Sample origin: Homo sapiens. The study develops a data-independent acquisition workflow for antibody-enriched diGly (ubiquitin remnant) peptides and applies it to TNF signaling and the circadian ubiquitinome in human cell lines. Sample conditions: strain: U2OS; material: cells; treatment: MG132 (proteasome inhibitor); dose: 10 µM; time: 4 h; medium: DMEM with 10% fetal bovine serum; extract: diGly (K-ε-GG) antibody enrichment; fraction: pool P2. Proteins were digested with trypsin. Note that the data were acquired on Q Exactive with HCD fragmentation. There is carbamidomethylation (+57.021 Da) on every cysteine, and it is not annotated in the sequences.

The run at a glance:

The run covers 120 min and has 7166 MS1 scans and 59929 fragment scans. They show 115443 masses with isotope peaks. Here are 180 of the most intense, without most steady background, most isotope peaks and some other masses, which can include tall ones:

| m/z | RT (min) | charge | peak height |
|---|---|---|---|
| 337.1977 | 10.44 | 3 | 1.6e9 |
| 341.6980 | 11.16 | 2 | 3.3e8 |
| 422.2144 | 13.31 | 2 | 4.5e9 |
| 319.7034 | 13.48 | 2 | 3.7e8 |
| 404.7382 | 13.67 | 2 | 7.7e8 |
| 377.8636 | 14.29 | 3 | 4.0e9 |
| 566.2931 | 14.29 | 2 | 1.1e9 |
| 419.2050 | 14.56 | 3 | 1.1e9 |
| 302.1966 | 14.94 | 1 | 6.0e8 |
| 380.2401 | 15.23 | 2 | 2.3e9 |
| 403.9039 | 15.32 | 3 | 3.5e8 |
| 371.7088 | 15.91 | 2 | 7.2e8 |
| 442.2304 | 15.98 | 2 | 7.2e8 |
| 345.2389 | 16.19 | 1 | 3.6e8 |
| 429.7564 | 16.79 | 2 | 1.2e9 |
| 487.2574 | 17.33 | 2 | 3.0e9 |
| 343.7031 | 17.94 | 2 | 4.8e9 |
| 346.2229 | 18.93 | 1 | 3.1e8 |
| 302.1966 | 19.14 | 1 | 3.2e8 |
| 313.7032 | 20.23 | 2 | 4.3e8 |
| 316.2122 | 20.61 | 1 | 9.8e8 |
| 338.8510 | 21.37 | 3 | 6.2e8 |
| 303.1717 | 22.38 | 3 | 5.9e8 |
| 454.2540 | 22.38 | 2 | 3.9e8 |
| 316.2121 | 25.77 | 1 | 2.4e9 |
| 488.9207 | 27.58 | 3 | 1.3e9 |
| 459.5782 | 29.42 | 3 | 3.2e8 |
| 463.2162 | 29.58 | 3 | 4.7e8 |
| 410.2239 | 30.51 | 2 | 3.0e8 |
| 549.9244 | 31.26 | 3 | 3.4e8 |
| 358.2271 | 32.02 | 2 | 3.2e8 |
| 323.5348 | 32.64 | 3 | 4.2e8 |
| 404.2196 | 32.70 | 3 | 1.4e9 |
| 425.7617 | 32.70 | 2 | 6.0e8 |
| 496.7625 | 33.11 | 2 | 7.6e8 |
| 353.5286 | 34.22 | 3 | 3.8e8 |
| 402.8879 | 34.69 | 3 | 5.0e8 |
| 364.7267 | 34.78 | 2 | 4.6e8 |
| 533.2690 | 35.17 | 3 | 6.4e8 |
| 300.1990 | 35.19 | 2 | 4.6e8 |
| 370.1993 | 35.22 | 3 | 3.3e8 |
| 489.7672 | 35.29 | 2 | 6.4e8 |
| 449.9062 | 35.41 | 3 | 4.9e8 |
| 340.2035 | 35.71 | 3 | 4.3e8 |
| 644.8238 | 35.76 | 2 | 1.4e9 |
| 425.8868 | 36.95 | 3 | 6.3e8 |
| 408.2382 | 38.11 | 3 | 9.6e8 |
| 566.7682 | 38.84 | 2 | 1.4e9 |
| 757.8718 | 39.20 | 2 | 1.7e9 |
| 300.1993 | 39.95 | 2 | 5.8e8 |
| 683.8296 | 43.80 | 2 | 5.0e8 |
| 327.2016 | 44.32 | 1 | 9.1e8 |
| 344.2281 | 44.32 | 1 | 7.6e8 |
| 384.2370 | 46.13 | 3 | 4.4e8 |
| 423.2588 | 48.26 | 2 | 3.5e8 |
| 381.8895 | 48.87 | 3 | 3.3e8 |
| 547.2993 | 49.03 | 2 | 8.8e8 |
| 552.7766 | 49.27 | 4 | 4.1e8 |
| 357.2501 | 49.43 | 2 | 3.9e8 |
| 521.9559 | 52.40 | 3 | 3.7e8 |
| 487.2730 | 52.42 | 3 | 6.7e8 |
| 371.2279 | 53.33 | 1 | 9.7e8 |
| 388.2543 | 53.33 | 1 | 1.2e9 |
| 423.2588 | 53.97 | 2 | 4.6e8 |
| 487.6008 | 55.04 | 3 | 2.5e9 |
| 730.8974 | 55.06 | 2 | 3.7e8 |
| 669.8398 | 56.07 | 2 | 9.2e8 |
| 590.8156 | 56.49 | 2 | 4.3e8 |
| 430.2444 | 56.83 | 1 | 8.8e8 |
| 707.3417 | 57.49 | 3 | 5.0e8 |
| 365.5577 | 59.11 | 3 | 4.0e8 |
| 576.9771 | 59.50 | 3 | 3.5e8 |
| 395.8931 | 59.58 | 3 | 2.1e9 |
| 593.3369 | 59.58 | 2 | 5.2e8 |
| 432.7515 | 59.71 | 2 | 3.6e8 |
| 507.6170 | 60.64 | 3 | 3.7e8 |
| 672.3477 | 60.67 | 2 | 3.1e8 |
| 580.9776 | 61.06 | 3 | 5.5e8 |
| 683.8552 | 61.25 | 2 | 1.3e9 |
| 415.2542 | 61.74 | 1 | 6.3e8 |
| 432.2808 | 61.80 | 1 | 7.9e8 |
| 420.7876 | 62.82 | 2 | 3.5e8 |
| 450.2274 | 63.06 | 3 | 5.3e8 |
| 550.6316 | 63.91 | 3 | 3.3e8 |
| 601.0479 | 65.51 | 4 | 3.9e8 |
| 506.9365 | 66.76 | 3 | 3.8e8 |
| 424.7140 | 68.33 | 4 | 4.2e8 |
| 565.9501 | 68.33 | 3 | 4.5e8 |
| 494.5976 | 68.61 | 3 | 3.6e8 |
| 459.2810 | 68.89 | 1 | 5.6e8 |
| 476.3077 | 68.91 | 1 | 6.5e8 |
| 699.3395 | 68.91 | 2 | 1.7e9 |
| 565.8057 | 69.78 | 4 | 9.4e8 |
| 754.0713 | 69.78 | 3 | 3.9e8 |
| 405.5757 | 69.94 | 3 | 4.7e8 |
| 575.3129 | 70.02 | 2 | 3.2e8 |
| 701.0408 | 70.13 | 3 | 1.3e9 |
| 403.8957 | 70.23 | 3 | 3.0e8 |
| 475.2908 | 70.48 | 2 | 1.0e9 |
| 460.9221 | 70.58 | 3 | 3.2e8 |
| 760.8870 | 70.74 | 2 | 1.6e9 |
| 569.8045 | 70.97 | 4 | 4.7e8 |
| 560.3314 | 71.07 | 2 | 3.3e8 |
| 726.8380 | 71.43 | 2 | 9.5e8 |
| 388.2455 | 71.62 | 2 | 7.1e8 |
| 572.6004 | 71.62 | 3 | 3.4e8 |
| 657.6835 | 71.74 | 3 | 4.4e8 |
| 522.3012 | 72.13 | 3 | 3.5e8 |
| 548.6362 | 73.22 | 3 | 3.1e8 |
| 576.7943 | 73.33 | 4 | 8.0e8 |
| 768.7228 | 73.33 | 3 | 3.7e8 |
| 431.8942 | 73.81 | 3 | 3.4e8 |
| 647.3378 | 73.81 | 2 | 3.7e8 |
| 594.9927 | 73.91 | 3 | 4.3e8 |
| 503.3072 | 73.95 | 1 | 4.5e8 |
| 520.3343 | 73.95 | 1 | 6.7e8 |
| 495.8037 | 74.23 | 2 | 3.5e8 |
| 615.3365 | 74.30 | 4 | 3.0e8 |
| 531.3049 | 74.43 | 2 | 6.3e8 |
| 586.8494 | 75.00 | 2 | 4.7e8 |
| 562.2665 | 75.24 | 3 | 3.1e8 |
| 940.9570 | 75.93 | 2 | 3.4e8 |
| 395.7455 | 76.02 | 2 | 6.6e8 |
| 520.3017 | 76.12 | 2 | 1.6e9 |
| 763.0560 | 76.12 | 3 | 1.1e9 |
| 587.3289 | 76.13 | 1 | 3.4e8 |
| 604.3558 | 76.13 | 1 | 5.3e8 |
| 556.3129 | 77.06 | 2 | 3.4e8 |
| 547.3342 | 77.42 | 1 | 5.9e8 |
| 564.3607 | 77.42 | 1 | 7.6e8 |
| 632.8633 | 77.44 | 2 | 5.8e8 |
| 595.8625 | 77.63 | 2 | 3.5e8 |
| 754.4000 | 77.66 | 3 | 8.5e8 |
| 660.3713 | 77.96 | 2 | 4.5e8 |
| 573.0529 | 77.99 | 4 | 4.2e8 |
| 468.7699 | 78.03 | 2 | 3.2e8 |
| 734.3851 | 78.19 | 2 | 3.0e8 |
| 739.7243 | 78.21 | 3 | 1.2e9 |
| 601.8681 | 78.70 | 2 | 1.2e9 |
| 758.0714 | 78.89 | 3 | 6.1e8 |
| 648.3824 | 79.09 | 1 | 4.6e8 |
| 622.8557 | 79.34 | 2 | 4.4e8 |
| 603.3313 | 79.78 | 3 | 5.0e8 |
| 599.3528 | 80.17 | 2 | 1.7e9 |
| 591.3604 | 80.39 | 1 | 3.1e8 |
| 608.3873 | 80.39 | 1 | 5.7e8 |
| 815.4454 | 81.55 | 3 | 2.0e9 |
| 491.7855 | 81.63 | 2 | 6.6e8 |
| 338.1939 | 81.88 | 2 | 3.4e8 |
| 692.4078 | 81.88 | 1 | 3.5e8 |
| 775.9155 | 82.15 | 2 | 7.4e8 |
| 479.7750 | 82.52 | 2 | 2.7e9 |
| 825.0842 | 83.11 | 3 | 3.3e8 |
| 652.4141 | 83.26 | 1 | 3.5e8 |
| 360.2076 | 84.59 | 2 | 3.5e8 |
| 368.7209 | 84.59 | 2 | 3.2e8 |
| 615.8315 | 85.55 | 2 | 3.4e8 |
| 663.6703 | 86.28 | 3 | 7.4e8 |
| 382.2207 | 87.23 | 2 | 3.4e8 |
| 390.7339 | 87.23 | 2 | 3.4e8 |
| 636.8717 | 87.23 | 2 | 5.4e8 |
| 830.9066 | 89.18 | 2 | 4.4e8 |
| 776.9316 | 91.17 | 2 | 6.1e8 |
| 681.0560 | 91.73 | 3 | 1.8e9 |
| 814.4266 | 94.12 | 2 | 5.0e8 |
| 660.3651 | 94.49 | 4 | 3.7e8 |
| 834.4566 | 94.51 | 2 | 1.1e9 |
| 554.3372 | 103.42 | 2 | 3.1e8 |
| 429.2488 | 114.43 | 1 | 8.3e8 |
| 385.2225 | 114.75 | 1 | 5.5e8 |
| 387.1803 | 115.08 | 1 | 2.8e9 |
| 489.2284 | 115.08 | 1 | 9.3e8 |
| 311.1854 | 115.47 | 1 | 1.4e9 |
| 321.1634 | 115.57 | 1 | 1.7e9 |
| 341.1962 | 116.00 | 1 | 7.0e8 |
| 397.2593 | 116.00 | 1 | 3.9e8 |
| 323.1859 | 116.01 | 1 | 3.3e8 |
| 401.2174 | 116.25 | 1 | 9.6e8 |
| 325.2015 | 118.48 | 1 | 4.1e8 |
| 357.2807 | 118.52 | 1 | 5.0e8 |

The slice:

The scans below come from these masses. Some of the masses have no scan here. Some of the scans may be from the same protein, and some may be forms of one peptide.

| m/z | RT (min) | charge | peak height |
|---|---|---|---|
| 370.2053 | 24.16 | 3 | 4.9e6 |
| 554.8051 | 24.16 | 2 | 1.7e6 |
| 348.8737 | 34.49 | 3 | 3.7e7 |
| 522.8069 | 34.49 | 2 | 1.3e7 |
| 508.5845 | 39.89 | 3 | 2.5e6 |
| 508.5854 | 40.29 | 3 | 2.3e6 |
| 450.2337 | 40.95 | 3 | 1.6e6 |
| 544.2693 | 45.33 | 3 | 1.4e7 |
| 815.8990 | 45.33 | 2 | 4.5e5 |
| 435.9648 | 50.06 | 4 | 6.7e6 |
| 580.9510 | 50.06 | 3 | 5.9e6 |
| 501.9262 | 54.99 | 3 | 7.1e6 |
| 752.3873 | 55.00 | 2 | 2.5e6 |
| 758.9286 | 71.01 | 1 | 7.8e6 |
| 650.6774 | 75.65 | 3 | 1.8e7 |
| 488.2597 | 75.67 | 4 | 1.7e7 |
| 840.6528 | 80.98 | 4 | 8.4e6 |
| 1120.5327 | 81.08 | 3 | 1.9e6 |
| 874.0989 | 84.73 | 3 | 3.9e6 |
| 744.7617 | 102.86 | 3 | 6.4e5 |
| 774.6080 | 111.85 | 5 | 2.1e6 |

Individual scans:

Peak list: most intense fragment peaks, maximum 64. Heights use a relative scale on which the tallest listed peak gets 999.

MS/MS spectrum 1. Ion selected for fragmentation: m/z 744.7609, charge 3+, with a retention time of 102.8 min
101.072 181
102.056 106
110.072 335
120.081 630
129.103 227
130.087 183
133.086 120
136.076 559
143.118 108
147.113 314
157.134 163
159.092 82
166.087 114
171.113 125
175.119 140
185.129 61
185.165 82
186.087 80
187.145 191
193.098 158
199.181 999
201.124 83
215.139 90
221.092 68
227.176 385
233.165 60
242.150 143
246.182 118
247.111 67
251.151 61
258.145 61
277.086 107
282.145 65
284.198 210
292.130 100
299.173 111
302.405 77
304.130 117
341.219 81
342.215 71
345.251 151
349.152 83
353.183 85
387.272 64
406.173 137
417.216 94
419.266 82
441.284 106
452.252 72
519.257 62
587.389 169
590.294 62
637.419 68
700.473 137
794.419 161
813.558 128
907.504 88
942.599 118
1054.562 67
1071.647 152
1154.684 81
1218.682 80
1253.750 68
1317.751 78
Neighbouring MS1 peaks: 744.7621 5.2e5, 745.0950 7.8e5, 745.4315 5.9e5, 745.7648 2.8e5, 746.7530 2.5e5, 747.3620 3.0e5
Hits: {"LLGYQGIAVVM[+15.9949]EELLK[+114.0429]VVK": 0.99}
Peak labels:
199.18  a2
136.08  imm Y
227.18  b2
147.11  y1
129.10  y1-18
284.20  b3
130.09  y1-17
101.07  imm Q
587.39  y4
157.13  internal IA-28
193.10  internal GY-28
1071.65  y8
345.25  y3
242.15  internal GIA
406.17  internal GYQG
700.47  y5
813.56  y6
171.11  internal LG
246.18  y2
942.60  y7
299.17  internal QGI
143.12  internal LG-28
277.09  internal M[+15.9949]E
441.28  internal K[+114.0429]VV
102.06  imm E
292.13  internal YQ
417.22  internal AVVM[+15.9949]
349.15  internal GYQ
1154.68  y9-64
341.22  internal GIAV
186.09  internal QG
1218.68  y9
1317.75  y10
342.22  internal K[+114.0429]V
1253.75  y10-64
221.09  internal GY
247.11  internal VM[+15.9949]
185.13  internal IA

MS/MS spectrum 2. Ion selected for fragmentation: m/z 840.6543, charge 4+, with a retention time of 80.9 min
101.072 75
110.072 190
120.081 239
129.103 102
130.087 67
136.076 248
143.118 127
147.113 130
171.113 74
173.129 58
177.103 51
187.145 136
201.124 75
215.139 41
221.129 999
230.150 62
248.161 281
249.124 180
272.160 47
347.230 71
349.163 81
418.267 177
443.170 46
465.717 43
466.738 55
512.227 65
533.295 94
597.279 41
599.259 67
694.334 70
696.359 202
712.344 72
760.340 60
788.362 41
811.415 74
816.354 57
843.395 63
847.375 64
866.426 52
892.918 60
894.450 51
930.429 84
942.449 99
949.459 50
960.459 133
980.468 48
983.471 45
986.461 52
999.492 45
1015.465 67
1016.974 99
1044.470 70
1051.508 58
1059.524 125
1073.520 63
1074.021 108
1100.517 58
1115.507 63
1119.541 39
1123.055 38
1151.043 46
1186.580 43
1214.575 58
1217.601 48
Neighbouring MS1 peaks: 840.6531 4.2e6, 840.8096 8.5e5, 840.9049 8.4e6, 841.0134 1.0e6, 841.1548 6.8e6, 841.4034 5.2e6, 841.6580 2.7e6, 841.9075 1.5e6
Hits: {"TFPNHYSIVTGLYEESHGIVANSM[+15.9949]YDAVTK": 0.99}
Peak labels:
221.13  a2
248.16  y2
136.08  imm Y
120.08  imm F
696.36  y6
110.07  imm H
249.12  b2
418.27  y4
960.46  b8
147.11  y1
143.12  internal GL-28
1059.52  b9
1074.02  b19^2 M+1
129.10  y1-18
1016.97  b18^2
942.45  b8-18
533.30  y5
930.43  y8
349.16  internal PNH
201.12  y4-17^2
171.11  internal GL
712.34  internal PNHYSI
347.23  y3
1044.47  y9
130.09  y1-17
599.26  internal PNHYS
1015.47  y18^2
512.23  internal PNHY
847.38  b7
843.40  y7
1115.51  y10
1073.52  b19^2
230.15  y2-18
760.34  b6
1051.51  y10-64
1100.52  y20^2
1214.58  y11
866.43  y8-64
1217.60  b11
980.47  y9-64
272.16  internal TGL
1151.04  y21^2
983.47  y18-64^2
465.72  y8^2
597.28  b5
1123.06  b20^2

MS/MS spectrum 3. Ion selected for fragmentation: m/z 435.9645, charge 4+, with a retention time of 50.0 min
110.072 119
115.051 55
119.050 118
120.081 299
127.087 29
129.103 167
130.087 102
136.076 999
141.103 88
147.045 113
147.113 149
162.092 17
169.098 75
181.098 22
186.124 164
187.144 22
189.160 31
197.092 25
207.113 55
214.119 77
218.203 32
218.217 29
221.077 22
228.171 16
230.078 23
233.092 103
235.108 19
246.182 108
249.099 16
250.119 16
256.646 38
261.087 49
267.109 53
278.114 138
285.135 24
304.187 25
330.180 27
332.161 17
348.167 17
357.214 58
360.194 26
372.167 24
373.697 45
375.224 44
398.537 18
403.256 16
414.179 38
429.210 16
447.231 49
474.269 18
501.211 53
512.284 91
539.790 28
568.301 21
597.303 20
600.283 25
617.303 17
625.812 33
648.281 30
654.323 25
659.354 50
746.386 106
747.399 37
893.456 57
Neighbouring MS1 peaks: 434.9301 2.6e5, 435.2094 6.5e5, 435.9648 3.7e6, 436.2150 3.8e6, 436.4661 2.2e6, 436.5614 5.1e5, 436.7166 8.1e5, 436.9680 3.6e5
Hits: {"YNVNDK[+114.0429]FSFHEVK": 0.99}
Peak labels:
136.08  imm Y
120.08  imm F
129.10  y1-18
186.12  internal NV-28
147.11  y1
278.11  b2
110.07  imm H
246.18  y2
746.39  y6
130.09  y1-17
512.28  y4
214.12  internal NV
357.21  y3-18
893.46  y7
207.11  internal FS-28
267.11  internal HE
501.21  internal SFHE
659.35  y5
261.09  b2-17
447.23  y7^2
373.70  y6^2
375.22  y3
414.18  internal FHE
256.65  y4^2
625.81  y9^2
330.18  y5^2
285.14  internal FH
372.17  internal SFH
230.08  internal ND
568.30  y8^2
235.11  internal FS
617.30  y9-17^2
249.10  internal HE-18
250.12  a2
228.17  y2-18

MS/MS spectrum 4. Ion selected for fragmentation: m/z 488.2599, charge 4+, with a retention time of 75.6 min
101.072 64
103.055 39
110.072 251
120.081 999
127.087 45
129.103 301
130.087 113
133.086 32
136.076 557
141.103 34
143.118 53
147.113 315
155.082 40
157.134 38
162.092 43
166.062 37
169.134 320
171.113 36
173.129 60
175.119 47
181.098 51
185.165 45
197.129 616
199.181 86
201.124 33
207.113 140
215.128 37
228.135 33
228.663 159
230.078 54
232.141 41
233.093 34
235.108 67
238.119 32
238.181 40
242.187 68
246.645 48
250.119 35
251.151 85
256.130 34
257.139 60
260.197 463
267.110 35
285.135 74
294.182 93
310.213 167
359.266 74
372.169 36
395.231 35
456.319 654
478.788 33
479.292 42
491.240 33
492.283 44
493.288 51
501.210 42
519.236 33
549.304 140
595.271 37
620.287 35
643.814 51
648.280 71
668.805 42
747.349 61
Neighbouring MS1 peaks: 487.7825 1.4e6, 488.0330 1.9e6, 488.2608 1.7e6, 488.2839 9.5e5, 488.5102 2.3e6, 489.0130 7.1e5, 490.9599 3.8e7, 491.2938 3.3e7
Hits: {"FSFHEVK[+114.0429]DNYIPVIK": 0.99}
Peak labels:
120.08  imm F
456.32  y4
197.13  internal PV
136.08  imm Y
260.20  y2
169.13  internal PV-28
147.11  y1
129.10  y1-18
110.07  imm H
310.21  internal IPV
228.66  y4^2
207.11  a2
130.09  y1-17
285.14  internal FH
359.27  y3
648.28  b5
242.19  y2-18
235.11  b2
747.35  b6
257.14  internal FH-28
230.08  internal DN
501.21  internal SFHE
372.17  internal SFH
620.29  a5
267.11  internal HE
519.24  b4
491.24  a4

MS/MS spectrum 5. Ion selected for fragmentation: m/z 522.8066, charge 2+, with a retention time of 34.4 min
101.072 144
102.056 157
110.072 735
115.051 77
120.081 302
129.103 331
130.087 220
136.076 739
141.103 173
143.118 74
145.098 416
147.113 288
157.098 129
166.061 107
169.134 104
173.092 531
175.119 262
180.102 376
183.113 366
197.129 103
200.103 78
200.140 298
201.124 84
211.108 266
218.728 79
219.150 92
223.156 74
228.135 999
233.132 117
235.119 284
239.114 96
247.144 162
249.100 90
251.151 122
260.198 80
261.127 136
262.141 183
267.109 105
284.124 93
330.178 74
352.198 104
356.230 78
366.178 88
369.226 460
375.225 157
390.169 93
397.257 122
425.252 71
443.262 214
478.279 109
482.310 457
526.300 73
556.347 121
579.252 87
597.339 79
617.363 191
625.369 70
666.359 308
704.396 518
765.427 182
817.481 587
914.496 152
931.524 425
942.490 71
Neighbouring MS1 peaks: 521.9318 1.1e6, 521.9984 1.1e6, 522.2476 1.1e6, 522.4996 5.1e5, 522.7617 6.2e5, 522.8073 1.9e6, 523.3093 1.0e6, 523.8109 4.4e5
Hits: {"INLSK[+114.0429]IDK": 0.99}
Peak labels:
228.14  b2
817.48  y6
704.40  y5
931.52  y7
129.10  y1-18
200.14  a2
147.11  y1
211.11  b2-17
130.09  y1-17
443.26  internal LSK[+114.0429]
617.36  y4
262.14  y2
375.23  y3
914.50  y7-17
556.35  internal LSK[+114.0429]I
425.25  internal LSK[+114.0429]-18

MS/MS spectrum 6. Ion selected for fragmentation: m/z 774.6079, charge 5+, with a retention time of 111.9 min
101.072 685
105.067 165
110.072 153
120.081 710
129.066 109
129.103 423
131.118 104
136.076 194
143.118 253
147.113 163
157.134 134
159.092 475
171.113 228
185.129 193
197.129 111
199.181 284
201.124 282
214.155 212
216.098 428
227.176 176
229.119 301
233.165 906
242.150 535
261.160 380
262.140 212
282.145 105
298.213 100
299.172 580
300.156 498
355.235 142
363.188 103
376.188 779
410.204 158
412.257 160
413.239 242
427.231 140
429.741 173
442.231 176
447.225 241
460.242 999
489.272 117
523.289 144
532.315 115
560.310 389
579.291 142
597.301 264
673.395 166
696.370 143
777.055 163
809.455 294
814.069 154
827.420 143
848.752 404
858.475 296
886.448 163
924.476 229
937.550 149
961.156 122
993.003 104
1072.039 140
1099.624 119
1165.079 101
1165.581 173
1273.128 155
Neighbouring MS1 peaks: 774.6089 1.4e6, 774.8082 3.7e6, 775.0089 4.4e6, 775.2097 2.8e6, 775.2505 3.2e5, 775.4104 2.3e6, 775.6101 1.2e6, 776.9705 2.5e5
Hits: {"LFDLALQGLQLLSQWSAHVM[+15.9949]EVYSWKLVHPTDK": 0.99}
Peak labels:
460.24  y4
233.17  a2
376.19  b3
120.08  imm F
101.07  imm Q
299.17  internal LQG
242.15  internal LQ
300.16  internal DLA
159.09  imm W
216.10  internal SQ
129.10  y1-18
848.75  y21^3
560.31  b5
261.16  b2
229.12  internal DL
858.48  b8
809.46  y7
199.18  internal LL-28
201.12  internal LS
597.30  y5
143.12  internal GL-28
413.24  internal DLAL
447.23  internal FDLA
924.48  y15^2
171.11  internal GL
214.16  internal LQ-28
262.14  y2
136.08  imm Y
185.13  internal LA
227.18  internal LL
442.23  y4-18
1165.58  y19^2 M+1
673.40  b6
147.11  y1
777.06  y19^3
886.45  y22^3
412.26  internal LQGL
110.07  imm H
937.55  y8
696.37  y6
355.24  internal LQL
579.29  y5-18
427.23  internal QGLQ
1072.04  y18^2
157.13  internal LA-28
1099.62  b10
489.27  b4
532.32  a5
993.00  y16^2
363.19  y3
1165.08  y19^2
298.21  internal LAL

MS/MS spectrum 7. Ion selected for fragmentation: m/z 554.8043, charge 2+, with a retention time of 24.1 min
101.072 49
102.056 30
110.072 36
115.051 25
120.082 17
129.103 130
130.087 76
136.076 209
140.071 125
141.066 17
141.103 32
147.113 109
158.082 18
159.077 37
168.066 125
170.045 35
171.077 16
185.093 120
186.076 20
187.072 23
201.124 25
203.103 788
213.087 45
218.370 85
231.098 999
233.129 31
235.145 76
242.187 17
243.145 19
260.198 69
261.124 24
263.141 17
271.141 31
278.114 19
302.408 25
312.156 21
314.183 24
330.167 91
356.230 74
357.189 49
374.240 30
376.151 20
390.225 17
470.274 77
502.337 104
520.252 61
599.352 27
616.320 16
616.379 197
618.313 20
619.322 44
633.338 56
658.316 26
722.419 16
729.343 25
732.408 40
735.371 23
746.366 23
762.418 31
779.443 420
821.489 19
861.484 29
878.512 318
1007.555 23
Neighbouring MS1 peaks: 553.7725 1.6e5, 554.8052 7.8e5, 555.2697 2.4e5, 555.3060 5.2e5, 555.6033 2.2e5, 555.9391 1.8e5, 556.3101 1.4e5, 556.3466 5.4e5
Hits: {"TEVYNK[+114.0429]LK": 0.99}
Peak labels:
231.10  b2
203.10  a2
779.44  y5
878.51  y6
136.08  imm Y
616.38  y4
129.10  y1-18
147.11  y1
502.34  y3
330.17  b3
470.27  internal NK[+114.0429]L
235.15  internal VY-28
130.09  y1-17
356.23  internal K[+114.0429]L
260.20  y2
520.25  internal YNK[+114.0429]
633.34  internal YNK[+114.0429]L
357.19  internal NK[+114.0429]
213.09  b2-18
619.32  internal VYNK[+114.0429]
762.42  y5-17
102.06  imm E
861.48  y6-17
599.35  y4-17
1007.56  y7
312.16  b3-18
278.11  internal YN
263.14  internal VY
390.23  y5^2
242.19  y2-18

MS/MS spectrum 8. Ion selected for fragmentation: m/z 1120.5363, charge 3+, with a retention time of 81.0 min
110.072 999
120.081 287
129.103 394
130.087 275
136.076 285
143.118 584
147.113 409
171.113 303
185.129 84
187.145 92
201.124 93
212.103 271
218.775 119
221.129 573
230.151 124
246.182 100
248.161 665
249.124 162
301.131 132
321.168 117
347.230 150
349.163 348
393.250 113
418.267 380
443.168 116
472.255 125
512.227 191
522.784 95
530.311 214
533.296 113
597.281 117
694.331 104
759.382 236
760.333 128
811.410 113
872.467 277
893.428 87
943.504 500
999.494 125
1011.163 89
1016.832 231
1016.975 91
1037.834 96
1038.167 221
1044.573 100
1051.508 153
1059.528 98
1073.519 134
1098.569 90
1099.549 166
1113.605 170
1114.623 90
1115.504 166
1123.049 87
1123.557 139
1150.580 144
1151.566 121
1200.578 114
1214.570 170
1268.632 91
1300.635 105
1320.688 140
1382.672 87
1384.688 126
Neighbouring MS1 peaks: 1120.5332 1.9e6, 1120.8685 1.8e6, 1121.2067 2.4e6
Same neutral mass as scan 2, in a different charge state and at about the same time. The peaks in common include scan 2's b20^2, y1, y2, y3, y4, y5, y10 and y11.
Hits: {"TFPNHYSIVTGLYEESHGIVANSM[+15.9949]YDAVTK": 0.90}
Peak labels:
110.07  imm H
248.16  y2
143.12  internal GL-28
221.13  a2
147.11  y1
129.10  y1-18
418.27  y4
349.16  internal PNH
171.11  internal GL
120.08  imm F
136.08  imm Y
130.09  y1-17
212.10  internal PN
1038.17  y28^3 M+1
512.23  internal PNHY
1214.57  y11
1115.50  y10
249.12  b2
1051.51  y10-64
347.23  y3
1150.58  y11-64
1320.69  y13-64
1123.56  b20^2 M+1
1073.52  b19^2
301.13  internal HY
1384.69  y13
230.15  y2-18
597.28  b5
1200.58  y22^2
533.30  y5
1300.64  y24^2
1059.53  b9
1037.83  y28^3
201.12  y4-17^2
1016.98  b18^2
1268.63  y24-64^2
1123.05  b20^2

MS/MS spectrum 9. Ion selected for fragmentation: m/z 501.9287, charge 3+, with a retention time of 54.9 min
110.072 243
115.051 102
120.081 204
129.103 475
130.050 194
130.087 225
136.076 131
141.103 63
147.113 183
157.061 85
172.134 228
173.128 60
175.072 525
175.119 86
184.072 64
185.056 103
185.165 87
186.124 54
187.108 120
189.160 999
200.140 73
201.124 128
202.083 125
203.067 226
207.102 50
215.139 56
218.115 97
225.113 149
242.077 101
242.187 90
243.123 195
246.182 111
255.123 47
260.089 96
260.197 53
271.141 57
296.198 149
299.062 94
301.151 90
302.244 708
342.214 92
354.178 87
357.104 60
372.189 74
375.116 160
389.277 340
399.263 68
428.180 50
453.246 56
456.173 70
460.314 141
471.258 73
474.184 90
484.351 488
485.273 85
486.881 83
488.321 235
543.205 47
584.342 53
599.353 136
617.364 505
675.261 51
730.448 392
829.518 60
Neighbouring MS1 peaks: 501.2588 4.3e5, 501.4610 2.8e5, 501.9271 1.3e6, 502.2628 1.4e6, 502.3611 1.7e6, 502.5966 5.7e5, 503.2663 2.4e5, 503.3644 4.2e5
Hits: {"DSGDVSNVIEK[+114.0429]VK": 0.99}
Peak labels:
175.07  a2
617.36  y4
129.10  y1-18
730.45  y5
488.32  y3
203.07  b2
130.09  y1-17
147.11  y1
375.12  b4
599.35  y4-18
246.18  y2
185.06  b2-18
242.08  b3-18
260.09  b3
301.15  internal VSN
474.18  b5
485.27  internal IEK[+114.0429]
471.26  internal EK[+114.0429]V
456.17  b5-18
829.52  y6
357.10  b4-18
453.25  internal EK[+114.0429]V-18
584.34  internal VIEK[+114.0429]
675.26  b7
543.21  b6-18

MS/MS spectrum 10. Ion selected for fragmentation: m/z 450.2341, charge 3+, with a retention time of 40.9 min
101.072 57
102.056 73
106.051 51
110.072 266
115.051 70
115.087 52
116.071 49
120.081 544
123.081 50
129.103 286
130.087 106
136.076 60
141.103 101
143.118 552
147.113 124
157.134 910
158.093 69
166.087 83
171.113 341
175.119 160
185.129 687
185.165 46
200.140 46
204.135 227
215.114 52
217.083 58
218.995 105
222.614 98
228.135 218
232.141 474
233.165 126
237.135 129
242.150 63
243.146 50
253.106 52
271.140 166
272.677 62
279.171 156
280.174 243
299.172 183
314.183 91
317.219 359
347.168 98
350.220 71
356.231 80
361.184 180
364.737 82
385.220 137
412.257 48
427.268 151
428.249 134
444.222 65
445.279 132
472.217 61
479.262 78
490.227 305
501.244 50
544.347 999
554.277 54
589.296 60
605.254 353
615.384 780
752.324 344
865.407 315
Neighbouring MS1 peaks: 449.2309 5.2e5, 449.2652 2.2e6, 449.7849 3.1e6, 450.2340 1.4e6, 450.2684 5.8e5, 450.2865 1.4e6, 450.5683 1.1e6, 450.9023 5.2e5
Hits: {"VAAK[+114.0429]LFDEEGR": 0.99}
Peak labels:
143.12  a2
120.08  imm F
232.14  y2
605.25  y5
752.32  y6
171.11  b2
865.41  y7
490.23  y4
361.18  y3
175.12  y1
427.27  internal AK[+114.0429]L
385.22  internal AAK[+114.0429]
102.06  imm E
158.09  y1-17
242.15  b3
472.22  y4-18
554.28  y8^2
215.11  y2-17

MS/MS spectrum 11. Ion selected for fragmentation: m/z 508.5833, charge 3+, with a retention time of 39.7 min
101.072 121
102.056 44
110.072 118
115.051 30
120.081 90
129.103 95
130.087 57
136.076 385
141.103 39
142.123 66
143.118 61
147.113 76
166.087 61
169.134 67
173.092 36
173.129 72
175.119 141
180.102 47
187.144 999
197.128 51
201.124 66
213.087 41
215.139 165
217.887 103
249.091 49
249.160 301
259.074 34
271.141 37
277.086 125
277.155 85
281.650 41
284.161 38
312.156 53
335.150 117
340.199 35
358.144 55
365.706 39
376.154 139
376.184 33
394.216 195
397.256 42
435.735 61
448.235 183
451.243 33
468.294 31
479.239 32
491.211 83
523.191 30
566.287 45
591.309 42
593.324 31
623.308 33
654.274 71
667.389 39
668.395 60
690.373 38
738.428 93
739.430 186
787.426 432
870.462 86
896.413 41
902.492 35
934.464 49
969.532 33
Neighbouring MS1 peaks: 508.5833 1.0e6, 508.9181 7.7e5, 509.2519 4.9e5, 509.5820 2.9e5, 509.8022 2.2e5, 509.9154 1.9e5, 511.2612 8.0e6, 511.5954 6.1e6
Hits: {"TLM[+15.9949]EVM[+15.9949]PK[+114.0429]ICR": 0.99}
Peak labels:
187.14  a2
787.43  y5
394.22  y5^2
448.24  y3
215.14  b2
175.12  y1
376.15  internal M[+15.9949]EV
335.15  y2
870.46  y6-64
358.14  internal M[+15.9949]EV-18
197.13  b2-18
934.46  y6
102.06  imm E
690.37  y4
969.53  y7-64
523.19  internal M[+15.9949]EVM[+15.9949]

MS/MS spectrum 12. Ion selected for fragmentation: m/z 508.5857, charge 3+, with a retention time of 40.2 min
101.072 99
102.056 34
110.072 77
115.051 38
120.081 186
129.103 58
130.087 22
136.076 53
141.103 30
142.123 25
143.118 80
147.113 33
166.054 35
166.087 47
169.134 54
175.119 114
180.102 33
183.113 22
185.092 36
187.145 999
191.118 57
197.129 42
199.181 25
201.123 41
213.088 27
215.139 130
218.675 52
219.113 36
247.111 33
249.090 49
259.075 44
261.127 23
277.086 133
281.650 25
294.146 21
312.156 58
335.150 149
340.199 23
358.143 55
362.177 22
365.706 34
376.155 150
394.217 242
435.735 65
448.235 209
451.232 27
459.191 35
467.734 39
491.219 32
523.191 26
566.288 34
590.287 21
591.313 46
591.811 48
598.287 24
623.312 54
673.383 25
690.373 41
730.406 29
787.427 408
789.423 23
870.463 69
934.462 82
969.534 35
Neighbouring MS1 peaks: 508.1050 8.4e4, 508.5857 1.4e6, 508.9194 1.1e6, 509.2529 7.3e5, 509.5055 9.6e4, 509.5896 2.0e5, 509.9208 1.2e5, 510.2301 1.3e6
The same precursor as scan 11. The peaks in common include scan 11's b2, y1, y2, y3, y4, y5, y5^2 and y6.
Hits: {"TLM[+15.9949]EVM[+15.9949]PK[+114.0429]ICR": 0.99}
Peak labels:
187.15  a2
787.43  y5
394.22  y5^2
448.24  y3
376.16  internal M[+15.9949]EV
335.15  y2
277.09  internal M[+15.9949]E
215.14  b2
175.12  y1
934.46  y6
870.46  y6-64
435.74  y6-64^2
358.14  internal M[+15.9949]EV-18
249.09  internal M[+15.9949]E-28
259.08  internal M[+15.9949]E-18
197.13  b2-18
690.37  y4
467.73  y6^2
969.53  y7-64
102.06  imm E
247.11  internal VM[+15.9949]
491.22  b4
523.19  internal M[+15.9949]EVM[+15.9949]
340.20  internal PK[+114.0429]
261.13  internal LM[+15.9949]
362.18  b3
590.29  b5

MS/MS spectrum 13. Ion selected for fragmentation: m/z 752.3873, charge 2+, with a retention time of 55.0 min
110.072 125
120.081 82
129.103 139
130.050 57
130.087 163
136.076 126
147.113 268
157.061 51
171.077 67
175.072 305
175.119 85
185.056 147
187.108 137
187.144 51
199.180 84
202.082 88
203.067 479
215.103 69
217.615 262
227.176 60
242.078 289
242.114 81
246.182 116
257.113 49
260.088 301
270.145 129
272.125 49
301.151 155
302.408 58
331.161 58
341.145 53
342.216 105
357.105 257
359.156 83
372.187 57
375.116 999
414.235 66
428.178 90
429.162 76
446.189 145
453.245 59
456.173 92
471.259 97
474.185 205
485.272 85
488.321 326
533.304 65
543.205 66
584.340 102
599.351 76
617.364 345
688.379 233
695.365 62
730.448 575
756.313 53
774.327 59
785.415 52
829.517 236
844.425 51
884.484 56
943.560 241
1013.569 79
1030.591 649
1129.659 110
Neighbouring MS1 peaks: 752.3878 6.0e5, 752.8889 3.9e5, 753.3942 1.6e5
The same neutral mass as scan 9, at another charge and at about the same time. Recurring here: that scan's b4, b5, y1, y2, y3, y4, y5 and y6.
Hits: {"DSGDVSNVIEK[+114.0429]VK": 0.99}
Peak labels:
375.12  b4
1030.59  y8
730.45  y5
203.07  b2
617.36  y4
488.32  y3
175.07  a2
260.09  b3
242.08  b3-18
147.11  y1
357.11  b4-18
943.56  y7
829.52  y6
474.19  b5
130.09  y1-17
301.15  internal VSN
185.06  b2-18
446.19  a5
129.10  y1-18
187.11  internal VS
246.18  y2
1129.66  y9
342.22  internal K[+114.0429]V
584.34  internal VIEK[+114.0429]
471.26  internal EK[+114.0429]V
456.17  b5-18
202.08  internal SN
485.27  internal IEK[+114.0429]
359.16  internal SGDV
1013.57  y8-17
599.35  y4-18
215.10  internal DV
414.24  internal SNVI
543.21  b6-18
453.25  internal EK[+114.0429]V-18
774.33  b8
372.19  internal EK[+114.0429]
756.31  b8-18
272.13  internal GDV

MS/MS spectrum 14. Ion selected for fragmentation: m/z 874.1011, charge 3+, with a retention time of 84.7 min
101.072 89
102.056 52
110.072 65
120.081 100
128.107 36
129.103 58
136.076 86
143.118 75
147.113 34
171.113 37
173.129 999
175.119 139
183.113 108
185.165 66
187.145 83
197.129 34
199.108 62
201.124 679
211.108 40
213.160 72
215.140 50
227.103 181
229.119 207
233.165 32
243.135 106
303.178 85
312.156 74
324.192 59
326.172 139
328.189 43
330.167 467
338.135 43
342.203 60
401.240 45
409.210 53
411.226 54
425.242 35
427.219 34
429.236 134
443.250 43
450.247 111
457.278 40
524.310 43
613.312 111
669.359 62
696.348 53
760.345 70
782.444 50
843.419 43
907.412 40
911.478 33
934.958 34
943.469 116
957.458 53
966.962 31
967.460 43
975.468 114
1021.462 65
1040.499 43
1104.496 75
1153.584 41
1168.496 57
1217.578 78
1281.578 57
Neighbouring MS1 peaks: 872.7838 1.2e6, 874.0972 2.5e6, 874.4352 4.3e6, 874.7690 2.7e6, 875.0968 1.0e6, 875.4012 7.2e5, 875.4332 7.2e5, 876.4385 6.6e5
Hits: {"TVEVLEPEVTK[+114.0429]LM[+15.9949]NFM[+15.9949]YFQR": 0.99}
Peak labels:
173.13  a2
201.12  b2
330.17  b3
229.12  internal VE
227.10  internal EP
326.17  internal PEV
175.12  y1
429.24  b4
943.47  y14-64^2
975.47  y14^2
450.25  y3
613.31  y4
183.11  b2-18
243.14  internal LE
120.08  imm F
101.07  imm Q
136.08  imm Y
303.18  y2
1217.58  y9-64
1104.50  y8-64
312.16  b3-18
213.16  internal VL
760.35  y5
185.17  internal VL-28
1021.46  y7
199.11  internal EP-28
669.36  internal PEVTK[+114.0429]
342.20  internal EVL
324.19  internal EVL-18
1168.50  y8
1281.58  y9
411.23  b4-18
696.35  y5-64
957.46  y7-64
102.06  imm E
215.14  internal LE-28
782.44  internal PEVTK[+114.0429]L
401.24  a4
328.19  internal VEV
524.31  b5-18
967.46  y14-17^2 M+1
843.42  y6-64
907.41  y6
211.11  internal VE-18
457.28  internal TK[+114.0429]L
427.22  internal PEVT
966.96  y14-17^2

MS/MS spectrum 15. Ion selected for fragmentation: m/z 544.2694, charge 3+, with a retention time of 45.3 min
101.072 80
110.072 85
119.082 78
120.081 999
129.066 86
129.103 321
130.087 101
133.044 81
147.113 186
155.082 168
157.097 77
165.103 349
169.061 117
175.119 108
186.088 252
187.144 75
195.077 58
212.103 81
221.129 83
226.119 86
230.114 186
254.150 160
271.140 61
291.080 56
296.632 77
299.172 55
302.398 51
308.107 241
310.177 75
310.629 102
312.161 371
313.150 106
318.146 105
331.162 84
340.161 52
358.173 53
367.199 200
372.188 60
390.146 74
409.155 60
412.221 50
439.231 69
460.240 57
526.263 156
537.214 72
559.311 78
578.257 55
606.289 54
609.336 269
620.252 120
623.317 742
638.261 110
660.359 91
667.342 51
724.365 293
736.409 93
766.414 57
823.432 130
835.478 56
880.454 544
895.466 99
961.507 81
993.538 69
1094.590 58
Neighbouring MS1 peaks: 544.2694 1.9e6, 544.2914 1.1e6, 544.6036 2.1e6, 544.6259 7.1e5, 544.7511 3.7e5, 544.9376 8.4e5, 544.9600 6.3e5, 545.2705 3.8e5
Hits: {"FCTQTLGVDK[+114.0429]GYK": 0.99}
Peak labels:
120.08  imm F
880.45  y7
129.10  y1-18
724.37  y5
609.34  y4
308.11  b2
367.20  y3
147.11  y1
823.43  y6
620.25  b5-18
638.26  b5
313.15  internal TQT-18
130.09  y1-17
331.16  internal TQT
133.04  imm C(cam)
101.07  imm Q
310.18  y2
390.15  internal CTQ
537.21  b4
993.54  y8
409.16  b3
1094.59  y9
578.26  internal DK[+114.0429]GY
412.22  y6^2

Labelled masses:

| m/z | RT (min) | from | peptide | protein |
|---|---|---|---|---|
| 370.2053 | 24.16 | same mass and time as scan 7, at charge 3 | TEVYNK[+114.0429]LK | ENPP4 |
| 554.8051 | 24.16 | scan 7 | TEVYNK[+114.0429]LK | ENPP4 |
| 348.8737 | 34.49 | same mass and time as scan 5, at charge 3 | INLSK[+114.0429]IDK | CYFIP1 (or a close relative) |
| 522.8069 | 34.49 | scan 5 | INLSK[+114.0429]IDK | CYFIP1 (or a close relative) |
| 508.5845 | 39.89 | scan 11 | TLM[+15.9949]EVM[+15.9949]PK[+114.0429]ICR | CYFIP1 |
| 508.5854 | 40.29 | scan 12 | TLM[+15.9949]EVM[+15.9949]PK[+114.0429]ICR | CYFIP1 |
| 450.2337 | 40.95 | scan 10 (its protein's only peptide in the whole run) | VAAK[+114.0429]LFDEEGR | UBN2 (rests on one peptide) |
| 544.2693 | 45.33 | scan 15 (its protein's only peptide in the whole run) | FCTQTLGVDK[+114.0429]GYK | GUCD1 (rests on one peptide) |
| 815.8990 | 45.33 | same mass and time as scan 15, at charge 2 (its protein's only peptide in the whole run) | FCTQTLGVDK[+114.0429]GYK | GUCD1 (rests on one peptide) |
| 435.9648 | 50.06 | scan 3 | YNVNDK[+114.0429]FSFHEVK | RHOBTB3 |
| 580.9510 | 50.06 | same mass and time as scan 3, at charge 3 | YNVNDK[+114.0429]FSFHEVK | RHOBTB3 |
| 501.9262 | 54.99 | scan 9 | DSGDVSNVIEK[+114.0429]VK | RHOBTB3 |
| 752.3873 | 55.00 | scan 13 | DSGDVSNVIEK[+114.0429]VK | RHOBTB3 |
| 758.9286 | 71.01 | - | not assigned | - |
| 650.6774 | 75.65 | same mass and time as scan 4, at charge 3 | FSFHEVK[+114.0429]DNYIPVIK | RHOBTB3 |
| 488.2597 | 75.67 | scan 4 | FSFHEVK[+114.0429]DNYIPVIK | RHOBTB3 |
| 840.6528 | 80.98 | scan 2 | TFPNHYSIVTGLYEESHGIVANSM[+15.9949]YDAVTK | ENPP4 |
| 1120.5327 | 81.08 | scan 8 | TFPNHYSIVTGLYEESHGIVANSM[+15.9949]YDAVTK | ENPP4 |
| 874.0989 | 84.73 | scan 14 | TVEVLEPEVTK[+114.0429]LM[+15.9949]NFM[+15.9949]YFQR | CYFIP1 |
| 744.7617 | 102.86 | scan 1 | LLGYQGIAVVM[+15.9949]EELLK[+114.0429]VVK | CYFIP1 |
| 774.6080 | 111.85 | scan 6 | LFDLALQGLQLLSQWSAHVM[+15.9949]EVYSWKLVHPTDK | CYFIP1 |

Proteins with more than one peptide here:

- Scans 1, 5, 6, 11, 12 and 14: 5 peptides of Cytoplasmic FMR1-interacting protein 1 (CYFIP1, Q7L576). These scans cover residues 111-130, 290-297, 390-422, 920-938 and 951-961 of its 1253 residues. 1 of the peptides could also come from a close relative.
- Scans 2, 7 and 8: 2 peptides of Bis(5'-adenosyl)-triphosphatase ENPP4 (ENPP4, Q9Y6X5). These scans cover residues 70-99 and 278-285 of its 453 residues.
- Scans 3, 4, 9 and 13: 3 peptides of Rho-related BTB domain-containing protein 3 (RHOBTB3, O94955). These scans cover residues 100-120 and 367-379 of its 611 residues.